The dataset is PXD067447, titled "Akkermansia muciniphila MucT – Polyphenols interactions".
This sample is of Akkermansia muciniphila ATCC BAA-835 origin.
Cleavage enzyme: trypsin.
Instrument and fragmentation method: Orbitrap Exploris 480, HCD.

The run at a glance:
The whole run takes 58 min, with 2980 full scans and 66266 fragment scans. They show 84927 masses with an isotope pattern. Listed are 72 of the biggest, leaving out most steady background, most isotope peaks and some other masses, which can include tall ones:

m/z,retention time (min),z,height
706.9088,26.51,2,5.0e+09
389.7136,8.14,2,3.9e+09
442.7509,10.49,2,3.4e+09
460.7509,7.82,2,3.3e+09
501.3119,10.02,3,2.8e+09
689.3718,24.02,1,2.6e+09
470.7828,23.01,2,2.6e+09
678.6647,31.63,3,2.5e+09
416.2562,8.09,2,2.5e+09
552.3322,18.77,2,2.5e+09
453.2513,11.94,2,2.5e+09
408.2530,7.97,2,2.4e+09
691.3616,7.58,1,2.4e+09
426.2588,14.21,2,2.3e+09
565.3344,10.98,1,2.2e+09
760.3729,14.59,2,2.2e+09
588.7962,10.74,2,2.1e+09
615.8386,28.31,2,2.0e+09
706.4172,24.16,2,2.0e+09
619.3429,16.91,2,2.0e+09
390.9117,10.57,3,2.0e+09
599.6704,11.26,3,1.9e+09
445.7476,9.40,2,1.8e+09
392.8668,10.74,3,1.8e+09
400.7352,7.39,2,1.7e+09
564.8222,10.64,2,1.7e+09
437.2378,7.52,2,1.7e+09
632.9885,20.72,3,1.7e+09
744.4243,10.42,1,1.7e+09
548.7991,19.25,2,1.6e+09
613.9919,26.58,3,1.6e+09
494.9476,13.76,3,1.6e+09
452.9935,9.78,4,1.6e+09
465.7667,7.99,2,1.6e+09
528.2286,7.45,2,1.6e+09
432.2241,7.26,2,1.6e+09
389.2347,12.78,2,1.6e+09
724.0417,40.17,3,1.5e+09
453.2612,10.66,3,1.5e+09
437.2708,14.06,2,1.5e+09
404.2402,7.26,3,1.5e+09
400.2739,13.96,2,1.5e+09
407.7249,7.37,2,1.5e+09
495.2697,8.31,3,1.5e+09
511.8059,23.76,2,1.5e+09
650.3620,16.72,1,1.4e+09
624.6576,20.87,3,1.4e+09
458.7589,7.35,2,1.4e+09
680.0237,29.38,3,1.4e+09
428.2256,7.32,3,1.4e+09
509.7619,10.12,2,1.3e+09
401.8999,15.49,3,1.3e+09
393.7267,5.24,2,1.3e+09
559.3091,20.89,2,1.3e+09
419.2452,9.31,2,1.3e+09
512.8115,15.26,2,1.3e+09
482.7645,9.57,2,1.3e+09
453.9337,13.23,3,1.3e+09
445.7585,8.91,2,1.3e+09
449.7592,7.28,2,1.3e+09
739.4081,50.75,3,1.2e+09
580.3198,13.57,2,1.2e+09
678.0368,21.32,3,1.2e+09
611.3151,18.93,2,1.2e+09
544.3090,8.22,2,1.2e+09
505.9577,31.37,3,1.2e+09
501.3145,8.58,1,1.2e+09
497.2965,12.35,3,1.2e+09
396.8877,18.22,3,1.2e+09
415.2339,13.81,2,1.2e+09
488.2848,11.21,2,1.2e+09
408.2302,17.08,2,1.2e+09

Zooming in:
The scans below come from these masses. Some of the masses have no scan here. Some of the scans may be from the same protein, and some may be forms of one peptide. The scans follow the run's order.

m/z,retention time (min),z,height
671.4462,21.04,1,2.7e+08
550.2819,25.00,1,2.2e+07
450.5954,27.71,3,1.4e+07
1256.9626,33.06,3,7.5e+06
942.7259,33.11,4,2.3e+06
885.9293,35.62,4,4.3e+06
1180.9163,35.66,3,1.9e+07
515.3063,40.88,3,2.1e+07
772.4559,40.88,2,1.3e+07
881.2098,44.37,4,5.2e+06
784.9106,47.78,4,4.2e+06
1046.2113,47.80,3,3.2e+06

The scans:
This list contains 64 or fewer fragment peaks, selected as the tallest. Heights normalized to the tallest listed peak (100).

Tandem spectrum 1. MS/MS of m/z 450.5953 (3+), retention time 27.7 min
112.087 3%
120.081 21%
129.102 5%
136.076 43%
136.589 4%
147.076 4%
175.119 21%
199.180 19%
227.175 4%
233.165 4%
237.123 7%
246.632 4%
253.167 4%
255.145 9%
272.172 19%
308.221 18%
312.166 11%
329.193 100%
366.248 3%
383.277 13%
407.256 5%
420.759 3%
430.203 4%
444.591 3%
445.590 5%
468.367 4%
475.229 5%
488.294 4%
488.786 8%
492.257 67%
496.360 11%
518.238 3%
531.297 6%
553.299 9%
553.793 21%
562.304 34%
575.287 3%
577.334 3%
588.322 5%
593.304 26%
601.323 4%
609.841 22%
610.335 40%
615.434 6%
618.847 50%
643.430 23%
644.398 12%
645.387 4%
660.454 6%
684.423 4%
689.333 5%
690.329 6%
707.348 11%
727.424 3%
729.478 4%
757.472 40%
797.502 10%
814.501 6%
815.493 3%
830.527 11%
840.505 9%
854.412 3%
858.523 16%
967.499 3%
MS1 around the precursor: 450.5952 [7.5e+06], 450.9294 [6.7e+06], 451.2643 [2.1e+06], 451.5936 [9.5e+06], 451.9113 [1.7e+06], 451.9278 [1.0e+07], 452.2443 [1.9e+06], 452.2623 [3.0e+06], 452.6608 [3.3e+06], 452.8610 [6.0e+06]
Fragment assignments: imm(R-NH3) at 112.087; imm(F) at 120.081; imm(Y) at 136.076; y2++ at 136.589; y1 at 175.119; a2 at 199.180; b2 at 227.175; y4++ at 246.632; y2-NH3 at 255.145; y2 at 272.172; y3-NH3 at 312.166; y3 at 329.193; b3-NH3 at 366.248; b3 at 383.277; b7-H2O++ at 420.759; precursor-H2O+++ at 444.591; a4 at 468.367; y4-NH3 at 475.229; y4 at 492.257; b4 at 496.360; b9-NH3++ at 531.297; y9-H2O++ at 553.299; y9-NH3++ at 553.793; y9++ at 562.304; y5 at 593.304; y10-H2O++ at 609.841; y10-NH3++ at 610.335; a5 at 615.434; y10++ at 618.847; b5 at 643.430; y6-H2O at 689.333; y6 at 707.348; a6 at 729.478; b6 at 757.472; a7 at 830.527; b7-H2O at 840.505; y7 at 854.412; b7 at 858.523; y8 at 967.499
Candidate: IIRIFNTYGPR, very strong, 99%
Protein: UDP-glucuronate decarboxylase (Amuc_1726, B2UMI8)

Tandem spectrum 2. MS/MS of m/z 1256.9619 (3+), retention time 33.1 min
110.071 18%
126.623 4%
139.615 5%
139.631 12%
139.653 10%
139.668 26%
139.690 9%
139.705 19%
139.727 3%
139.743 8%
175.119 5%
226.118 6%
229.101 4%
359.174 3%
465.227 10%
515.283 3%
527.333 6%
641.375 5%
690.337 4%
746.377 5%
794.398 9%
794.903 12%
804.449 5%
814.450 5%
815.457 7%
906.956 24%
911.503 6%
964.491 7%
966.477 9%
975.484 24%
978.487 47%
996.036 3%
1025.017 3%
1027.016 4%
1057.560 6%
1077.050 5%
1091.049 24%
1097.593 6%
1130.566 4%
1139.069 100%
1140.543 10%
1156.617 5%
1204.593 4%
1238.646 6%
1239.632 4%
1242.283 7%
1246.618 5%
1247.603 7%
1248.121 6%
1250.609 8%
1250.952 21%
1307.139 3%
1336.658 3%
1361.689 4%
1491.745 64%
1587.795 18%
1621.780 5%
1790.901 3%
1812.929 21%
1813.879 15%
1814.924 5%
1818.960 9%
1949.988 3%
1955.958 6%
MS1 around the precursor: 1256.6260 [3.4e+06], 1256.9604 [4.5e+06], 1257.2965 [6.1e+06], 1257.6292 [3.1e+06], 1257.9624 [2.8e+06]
Fragment assignments: imm(H) at 110.071; y1 at 175.119; PQ internal at 226.118; PM internal at 229.101; PMVH internal at 465.227; y5 at 527.333; y6 at 641.375; PMVHPQ internal at 690.337; b14++ at 746.377; y14++ at 794.398; b15++ at 794.903; y16++ at 906.956; y9 at 911.503; y17-H2O++ at 966.477; y17++ at 975.484; b18++ at 978.487; y18++ at 1025.017; b19++ at 1027.016; b10 at 1057.560; b20++ at 1091.049; y10 at 1097.593; b21-H2O++ at 1130.566; y20++ at 1139.069; b11 at 1156.617; precursor-H2O+++ at 1250.609; precursor-NH3+++ at 1250.952; y12 at 1361.689; b14 at 1491.745; y14 at 1587.795; y16 at 1812.929; y17 at 1949.988; b18 at 1955.958
Candidate: ARILQASTSEVYGDPMVHPQPETYWGNVNPVGVR with an M+1 precursor, strong, 90%
Protein: UDP-glucuronate decarboxylase (Amuc_1726, B2UMI8)

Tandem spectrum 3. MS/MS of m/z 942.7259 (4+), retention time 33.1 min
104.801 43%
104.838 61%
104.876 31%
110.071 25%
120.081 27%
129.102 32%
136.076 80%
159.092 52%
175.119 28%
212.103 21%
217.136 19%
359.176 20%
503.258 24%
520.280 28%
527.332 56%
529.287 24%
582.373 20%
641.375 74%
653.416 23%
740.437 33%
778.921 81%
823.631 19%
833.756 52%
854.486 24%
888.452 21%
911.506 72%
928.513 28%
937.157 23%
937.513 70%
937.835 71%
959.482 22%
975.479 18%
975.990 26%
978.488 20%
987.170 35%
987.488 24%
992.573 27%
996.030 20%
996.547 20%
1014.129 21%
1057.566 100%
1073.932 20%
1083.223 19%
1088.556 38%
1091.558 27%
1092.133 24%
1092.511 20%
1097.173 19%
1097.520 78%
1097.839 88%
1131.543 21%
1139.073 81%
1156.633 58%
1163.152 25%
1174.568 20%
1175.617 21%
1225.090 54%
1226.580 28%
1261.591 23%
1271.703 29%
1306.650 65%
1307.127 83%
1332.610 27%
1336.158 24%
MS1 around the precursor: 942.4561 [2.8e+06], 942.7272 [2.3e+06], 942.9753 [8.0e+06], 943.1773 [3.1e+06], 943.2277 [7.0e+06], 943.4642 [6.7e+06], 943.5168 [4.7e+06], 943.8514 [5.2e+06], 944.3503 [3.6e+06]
Fragment assignments: imm(H) at 110.071; imm(Y) at 136.076; imm(W) at 159.092; y1 at 175.119; b10-H2O++ at 520.280; y5 at 527.332; b10++ at 529.287; b5 at 582.373; y6 at 641.375; b6 at 653.416; b7 at 740.437; y8 at 854.486; y9 at 911.506; y17++ at 975.479; b18++ at 978.488; b10 at 1057.566; y20++ at 1139.073; b11 at 1156.633; y22++ at 1225.090; b24++ at 1336.158
Candidate: ARILQASTSEVYGDPMVHPQPETYWGNVNPVGVR, strong, 90%
Protein: UDP-glucuronate decarboxylase (Amuc_1726, B2UMI8)

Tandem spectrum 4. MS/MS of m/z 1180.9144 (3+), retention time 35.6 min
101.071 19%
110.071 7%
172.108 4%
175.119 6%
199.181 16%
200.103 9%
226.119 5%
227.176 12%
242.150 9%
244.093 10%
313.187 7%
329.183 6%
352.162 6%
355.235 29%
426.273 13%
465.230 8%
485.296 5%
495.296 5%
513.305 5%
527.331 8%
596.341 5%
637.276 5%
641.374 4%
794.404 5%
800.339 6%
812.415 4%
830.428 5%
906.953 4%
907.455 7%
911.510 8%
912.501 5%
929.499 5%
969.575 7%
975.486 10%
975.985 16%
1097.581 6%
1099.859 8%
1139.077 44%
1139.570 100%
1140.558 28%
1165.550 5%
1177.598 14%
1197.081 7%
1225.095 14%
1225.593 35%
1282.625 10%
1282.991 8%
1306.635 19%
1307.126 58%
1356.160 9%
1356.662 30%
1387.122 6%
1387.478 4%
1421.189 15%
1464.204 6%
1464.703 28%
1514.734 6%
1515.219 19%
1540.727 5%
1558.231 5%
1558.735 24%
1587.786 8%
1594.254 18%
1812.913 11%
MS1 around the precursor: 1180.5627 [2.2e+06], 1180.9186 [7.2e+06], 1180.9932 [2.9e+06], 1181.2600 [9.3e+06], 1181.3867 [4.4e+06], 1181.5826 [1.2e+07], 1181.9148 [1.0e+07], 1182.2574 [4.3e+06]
Against scan 3, this peptide measures about 227.15 Da lighter. Shared peaks include scan 3's y1, y5, y6, y9, y17++, y20++ and y22++. Moved by the same mass: that scan's b6 to 426.273 (b4 here), b10 to 830.428 (b8 here), b11 to 929.499 (b9 here).
Fragment assignments: imm(Q) at 101.071; imm(H) at 110.071; QA-CO internal at 172.108; y1 at 175.119; a2 at 199.181; QA internal at 200.103; PQ internal at 226.119; b2 at 227.176; LQ internal at 242.150; LQA internal at 313.187; b3 at 355.235; b4 at 426.273; PMVH internal at 465.230; b5-H2O at 495.296; b5 at 513.305; y5 at 527.331; b6-H2O at 596.341; y6 at 641.374; y14++ at 794.404; b8-H2O at 812.415; b8 at 830.428; y16++ at 906.953; y16++ 13C at 907.455; y9 at 911.510; b9 at 929.499; y17++ at 975.486; y17++ 13C at 975.985; y10 at 1097.581; y20++ at 1139.077; y20++ 13C at 1139.570; y22++ at 1225.095; y22++ 13C at 1225.593; y23++ at 1306.635; b23-NH3++ at 1307.126; y24++ at 1356.160; y26++ at 1464.204; y27++ at 1514.734; y28++ at 1558.231; y14 at 1587.786; y16 at 1812.913
Candidate: ILQASTSEVYGDPMVHPQPETYWGNVNPVGVR, very strong, 99%
Protein: UDP-glucuronate decarboxylase (Amuc_1726, B2UMI8)

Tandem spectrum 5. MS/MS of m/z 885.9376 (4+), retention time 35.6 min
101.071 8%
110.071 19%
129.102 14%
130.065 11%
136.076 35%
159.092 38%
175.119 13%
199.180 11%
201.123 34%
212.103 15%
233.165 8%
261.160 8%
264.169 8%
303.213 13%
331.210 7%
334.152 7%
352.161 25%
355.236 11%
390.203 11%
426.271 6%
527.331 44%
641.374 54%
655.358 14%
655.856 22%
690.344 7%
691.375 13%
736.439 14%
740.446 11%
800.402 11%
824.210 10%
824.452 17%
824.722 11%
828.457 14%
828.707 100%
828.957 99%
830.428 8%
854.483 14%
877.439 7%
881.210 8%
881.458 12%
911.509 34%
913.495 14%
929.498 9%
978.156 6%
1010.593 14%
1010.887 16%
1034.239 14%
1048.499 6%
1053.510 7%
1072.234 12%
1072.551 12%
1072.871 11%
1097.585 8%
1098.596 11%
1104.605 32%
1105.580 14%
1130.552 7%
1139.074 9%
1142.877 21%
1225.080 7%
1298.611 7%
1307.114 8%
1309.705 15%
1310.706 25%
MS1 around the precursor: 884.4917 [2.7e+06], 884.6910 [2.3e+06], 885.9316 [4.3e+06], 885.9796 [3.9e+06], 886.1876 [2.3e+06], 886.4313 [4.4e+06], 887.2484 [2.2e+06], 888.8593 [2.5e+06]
The same neutral mass as scan 4, at another charge and at about the same time. Recurring here: that scan's b9, y1, y5, y6, y9, y10, y20++ and y22++.
Fragment assignments: imm(Q) at 101.071; imm(H) at 110.071; imm(Y) at 136.076; imm(W) at 159.092; y1 at 175.119; a2 at 199.180; y5++ at 264.169; y3 at 331.210; b3 at 355.236; b4 at 426.271; y5 at 527.331; y6 at 641.374; PMVHPQ internal at 690.344; y7 at 740.446; b8 at 830.428; y8 at 854.483; y9 at 911.509; b9 at 929.498; y10 at 1097.585; y20-NH3++ at 1130.552; y20++ at 1139.074; y22++ at 1225.080; b23-NH3++ at 1307.114
Candidate: ILQASTSEVYGDPMVHPQPETYWGNVNPVGVR, strong, 90%
Protein: UDP-glucuronate decarboxylase (Amuc_1726, B2UMI8)

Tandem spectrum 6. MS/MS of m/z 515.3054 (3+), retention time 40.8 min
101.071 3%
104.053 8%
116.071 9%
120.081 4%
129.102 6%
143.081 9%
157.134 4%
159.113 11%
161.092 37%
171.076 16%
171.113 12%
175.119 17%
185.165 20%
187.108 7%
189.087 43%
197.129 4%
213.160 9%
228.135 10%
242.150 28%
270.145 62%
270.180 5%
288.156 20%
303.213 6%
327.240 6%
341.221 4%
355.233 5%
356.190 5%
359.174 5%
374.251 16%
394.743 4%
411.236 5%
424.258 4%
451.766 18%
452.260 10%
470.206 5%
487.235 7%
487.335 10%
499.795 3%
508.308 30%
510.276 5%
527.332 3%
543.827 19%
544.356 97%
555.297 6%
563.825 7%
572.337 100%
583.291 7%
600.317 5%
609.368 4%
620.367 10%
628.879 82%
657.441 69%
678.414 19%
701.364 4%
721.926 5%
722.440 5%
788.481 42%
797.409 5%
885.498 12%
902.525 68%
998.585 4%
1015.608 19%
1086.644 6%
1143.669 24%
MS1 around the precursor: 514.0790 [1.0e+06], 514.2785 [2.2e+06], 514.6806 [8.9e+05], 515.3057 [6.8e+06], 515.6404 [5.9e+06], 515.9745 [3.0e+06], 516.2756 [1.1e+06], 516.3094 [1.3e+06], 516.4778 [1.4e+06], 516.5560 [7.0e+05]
Fragment assignments: imm(M) at 104.053; SV-CO internal at 159.113; a2 at 161.092; b2-H2O at 171.076; LG internal at 171.113; y1 at 175.119; VL-CO internal at 185.165; SV internal at 187.108; b2 at 189.087; VL internal at 213.160; LN internal at 228.135; LGA internal at 242.150; b3-H2O at 270.145; VLG internal at 270.180; b3 at 288.156; y2 at 303.213; VLGA internal at 341.221; LGAL internal at 355.233; GALN internal at 356.190; LNM internal at 359.174; y3 at 374.251; y7++ at 394.743; y8++ at 451.766; y4 at 487.335; y9-NH3++ at 499.795; y9++ at 508.308; y5-NH3 at 527.332; y10++ at 543.827; y5 at 544.356; y11-NH3++ at 563.825; y11++ at 572.337; y12-NH3++ at 620.367; y12++ at 628.879; y6 at 657.441; y13++ at 678.414; y14++ at 721.926; y7 at 788.481; y8-NH3 at 885.498; y8 at 902.525; y9-NH3 at 998.585; y9 at 1015.608; y10 at 1086.644; y11 at 1143.669
Candidate: TSVLGALNMLGLAKR, very strong, 99%
Protein: UDP-glucuronate decarboxylase (Amuc_1726, B2UMI8)

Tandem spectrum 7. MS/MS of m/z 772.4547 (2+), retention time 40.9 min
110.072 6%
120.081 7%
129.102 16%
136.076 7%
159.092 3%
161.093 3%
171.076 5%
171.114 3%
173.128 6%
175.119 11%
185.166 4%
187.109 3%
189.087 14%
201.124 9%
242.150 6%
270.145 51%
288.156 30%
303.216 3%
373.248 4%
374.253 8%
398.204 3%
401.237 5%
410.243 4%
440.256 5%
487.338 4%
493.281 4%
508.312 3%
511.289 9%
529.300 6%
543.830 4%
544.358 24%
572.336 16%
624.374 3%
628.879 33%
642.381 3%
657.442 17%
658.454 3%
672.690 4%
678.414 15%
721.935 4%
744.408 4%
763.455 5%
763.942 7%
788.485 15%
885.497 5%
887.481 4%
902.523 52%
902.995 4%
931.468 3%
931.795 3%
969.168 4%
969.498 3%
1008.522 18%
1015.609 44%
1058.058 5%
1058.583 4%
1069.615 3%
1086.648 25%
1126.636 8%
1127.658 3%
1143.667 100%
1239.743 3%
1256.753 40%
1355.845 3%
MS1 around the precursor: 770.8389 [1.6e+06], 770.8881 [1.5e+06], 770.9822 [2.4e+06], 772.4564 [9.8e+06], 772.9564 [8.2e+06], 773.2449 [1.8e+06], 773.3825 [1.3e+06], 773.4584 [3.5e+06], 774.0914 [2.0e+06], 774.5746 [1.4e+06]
The same neutral mass as scan 6, at another charge and at about the same time. Recurring here: that scan's y9++, y10, y10++, y11, y11++, y12++, y13++ and y14++.
Fragment assignments: a2 at 161.093; b2-H2O at 171.076; LG internal at 171.114; y1 at 175.119; SV internal at 187.109; b2 at 189.087; LGA internal at 242.150; b3-H2O at 270.145; b3 at 288.156; y2 at 303.216; a4 at 373.248; y3 at 374.253; b4 at 401.237; b5-H2O at 440.256; y4 at 487.338; y9++ at 508.312; b6-H2O at 511.289; b6 at 529.300; y10++ at 543.830; y5 at 544.358; y11++ at 572.336; b7-H2O at 624.374; y12++ at 628.879; b7 at 642.381; y6 at 657.442; y13++ at 678.414; y14++ at 721.935; precursor-H2O++ at 763.455; precursor-NH3++ at 763.942; y7 at 788.485; y8-NH3 at 885.497; b9 at 887.481; y8 at 902.523; y9 at 1015.609; y10-NH3 at 1069.615; y10 at 1086.648; y11-NH3 at 1126.636; y11 at 1143.667; y12-NH3 at 1239.743; y12 at 1256.753; y13 at 1355.845
Candidate: TSVLGALNMLGLAKR, very strong, 99%
Protein: UDP-glucuronate decarboxylase (Amuc_1726, B2UMI8)

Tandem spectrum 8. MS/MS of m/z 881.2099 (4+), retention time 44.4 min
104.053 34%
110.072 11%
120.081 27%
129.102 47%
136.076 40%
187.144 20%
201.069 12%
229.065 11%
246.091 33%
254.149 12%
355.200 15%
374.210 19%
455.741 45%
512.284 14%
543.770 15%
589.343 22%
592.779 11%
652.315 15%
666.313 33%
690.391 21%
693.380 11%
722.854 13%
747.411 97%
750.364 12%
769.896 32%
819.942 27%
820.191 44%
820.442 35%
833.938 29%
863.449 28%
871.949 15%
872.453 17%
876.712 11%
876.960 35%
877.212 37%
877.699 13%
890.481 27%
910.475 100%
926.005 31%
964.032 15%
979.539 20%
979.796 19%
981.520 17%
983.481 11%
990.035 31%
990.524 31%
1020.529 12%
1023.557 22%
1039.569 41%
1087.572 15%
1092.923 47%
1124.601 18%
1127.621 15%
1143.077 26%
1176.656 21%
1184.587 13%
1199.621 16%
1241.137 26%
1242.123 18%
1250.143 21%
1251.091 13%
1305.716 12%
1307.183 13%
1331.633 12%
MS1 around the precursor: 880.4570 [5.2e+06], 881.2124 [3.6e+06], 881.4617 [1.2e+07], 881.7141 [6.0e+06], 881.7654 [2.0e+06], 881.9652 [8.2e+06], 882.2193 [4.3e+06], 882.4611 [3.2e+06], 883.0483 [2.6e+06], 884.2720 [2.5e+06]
Fragment assignments: imm(M) at 104.053; imm(F) at 120.081; imm(Y) at 136.076; b2-NH3 at 229.065; b2 at 246.091; y7++ at 374.210; y8++ at 455.741; y9++ at 512.284; y5 at 589.343; b11++ at 592.779; b12++ at 666.313; y6 at 690.391; y19+++ at 693.380; b13++ at 722.854; y7 at 747.411; y14++ at 769.896; y30++++ at 819.942; y30++++ 13C at 820.191; y30++++ 13C2 at 820.442; y15++ at 833.938; precursor-H2O++++ at 876.712; precursor-NH3++++ at 876.960; precursor-NH3++++ 13C at 877.212; y16++ at 890.481; y8 at 910.475; y17++ at 926.005; y18-NH3++ at 981.520; b9 at 983.481; y18++ at 990.035; y9 at 1023.557; y19++ at 1039.569; y30+++ at 1092.923; y10 at 1124.601; b21++ at 1143.077; b22++ at 1199.621; b23-H2O++ at 1241.137; b23++ at 1250.143
Candidate: MNPNDGRVVSNFIVQALKGEDITIYGTGKQTR, very strong, 99%
Protein: UDP-glucuronate decarboxylase (Amuc_1726, B2UMI8)

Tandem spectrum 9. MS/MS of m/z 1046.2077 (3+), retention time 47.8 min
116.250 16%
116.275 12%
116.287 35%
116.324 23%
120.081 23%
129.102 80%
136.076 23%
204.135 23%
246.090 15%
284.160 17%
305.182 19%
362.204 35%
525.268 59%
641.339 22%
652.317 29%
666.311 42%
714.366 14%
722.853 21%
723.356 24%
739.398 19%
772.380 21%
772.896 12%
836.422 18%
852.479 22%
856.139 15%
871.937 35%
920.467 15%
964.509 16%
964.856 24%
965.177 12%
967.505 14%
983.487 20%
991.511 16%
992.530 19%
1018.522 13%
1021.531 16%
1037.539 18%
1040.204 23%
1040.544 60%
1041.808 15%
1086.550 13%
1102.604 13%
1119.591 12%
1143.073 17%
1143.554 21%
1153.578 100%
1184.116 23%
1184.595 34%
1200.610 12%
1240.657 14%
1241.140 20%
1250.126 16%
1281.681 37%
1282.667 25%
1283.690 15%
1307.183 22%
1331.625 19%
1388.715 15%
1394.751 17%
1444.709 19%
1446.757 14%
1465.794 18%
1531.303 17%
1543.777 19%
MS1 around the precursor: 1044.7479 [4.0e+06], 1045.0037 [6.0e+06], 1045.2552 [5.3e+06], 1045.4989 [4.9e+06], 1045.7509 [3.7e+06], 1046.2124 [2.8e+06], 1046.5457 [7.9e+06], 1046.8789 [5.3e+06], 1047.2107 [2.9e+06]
Relative to scan 8, the neutral mass is about 385.21 Da lighter. Recurring here: that scan's b2, b9, b12++, b13++, b21++ and b23++. Moved by the same mass: scan 8's y5 to 204.135 (y2 here), y6 to 305.182 (y3 here), y7 to 362.204 (y4 here), y8 to 525.268 (y5 here), y10 to 739.398 (y7 here).
Fragment assignments: imm(F) at 120.081; y1-H2O at 129.102; imm(Y) at 136.076; y2 at 204.135; b2 at 246.090; y3 at 305.182; y4 at 362.204; y5 at 525.268; y12++ at 641.339; b12++ at 666.311; b13++ at 722.853; b13++ 13C at 723.356; y7 at 739.398; b14++ at 772.380; b15++ at 836.422; y8 at 852.479; b16++ at 871.937; y27+++ at 964.509; y9 at 967.505; b9 at 983.487; b18++ at 992.530; precursor-H2O+++ at 1040.204; precursor-NH3+++ at 1040.544; b21++ at 1143.073; y11 at 1153.578; b23-H2O++ at 1241.140; b23++ at 1250.126; y12 at 1281.681; b12 at 1331.625; y26-H2O++ at 1388.715; y13 at 1394.751; b13 at 1444.709; y14 at 1465.794; b14 at 1543.777
Candidate: MNPNDGRVVSNFIVQALKGEDITIYGTGK, very strong, 99%
Protein: UDP-glucuronate decarboxylase (Amuc_1726, B2UMI8)

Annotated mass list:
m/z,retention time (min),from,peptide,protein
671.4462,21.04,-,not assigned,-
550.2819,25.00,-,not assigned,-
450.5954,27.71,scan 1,IIRIFNTYGPR,UDP-glucuronate decarboxylase (B2UMI8)
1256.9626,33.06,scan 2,ARILQASTSEVYGDPMVHPQPETYWGNVNPVGVR with an M+1 precursor,UDP-glucuronate decarboxylase (B2UMI8)
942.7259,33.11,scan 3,ARILQASTSEVYGDPMVHPQPETYWGNVNPVGVR,UDP-glucuronate decarboxylase (B2UMI8)
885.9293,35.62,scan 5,ILQASTSEVYGDPMVHPQPETYWGNVNPVGVR,UDP-glucuronate decarboxylase (B2UMI8)
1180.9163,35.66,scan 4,ILQASTSEVYGDPMVHPQPETYWGNVNPVGVR,UDP-glucuronate decarboxylase (B2UMI8)
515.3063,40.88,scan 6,TSVLGALNMLGLAKR,UDP-glucuronate decarboxylase (B2UMI8)
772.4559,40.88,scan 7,TSVLGALNMLGLAKR,UDP-glucuronate decarboxylase (B2UMI8)
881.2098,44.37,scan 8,MNPNDGRVVSNFIVQALKGEDITIYGTGKQTR,UDP-glucuronate decarboxylase (B2UMI8)
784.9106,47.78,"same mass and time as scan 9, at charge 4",MNPNDGRVVSNFIVQALKGEDITIYGTGK,UDP-glucuronate decarboxylase (B2UMI8)
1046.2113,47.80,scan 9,MNPNDGRVVSNFIVQALKGEDITIYGTGK,UDP-glucuronate decarboxylase (B2UMI8)

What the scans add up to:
- Scans 1, 2, 3, 4, 5, 6, 7, 8 and 9: 6 peptides of UDP-glucuronate decarboxylase (Amuc_1726, B2UMI8). These scans cover residues 92-106, 109-142 and 169-211 of its 310 residues.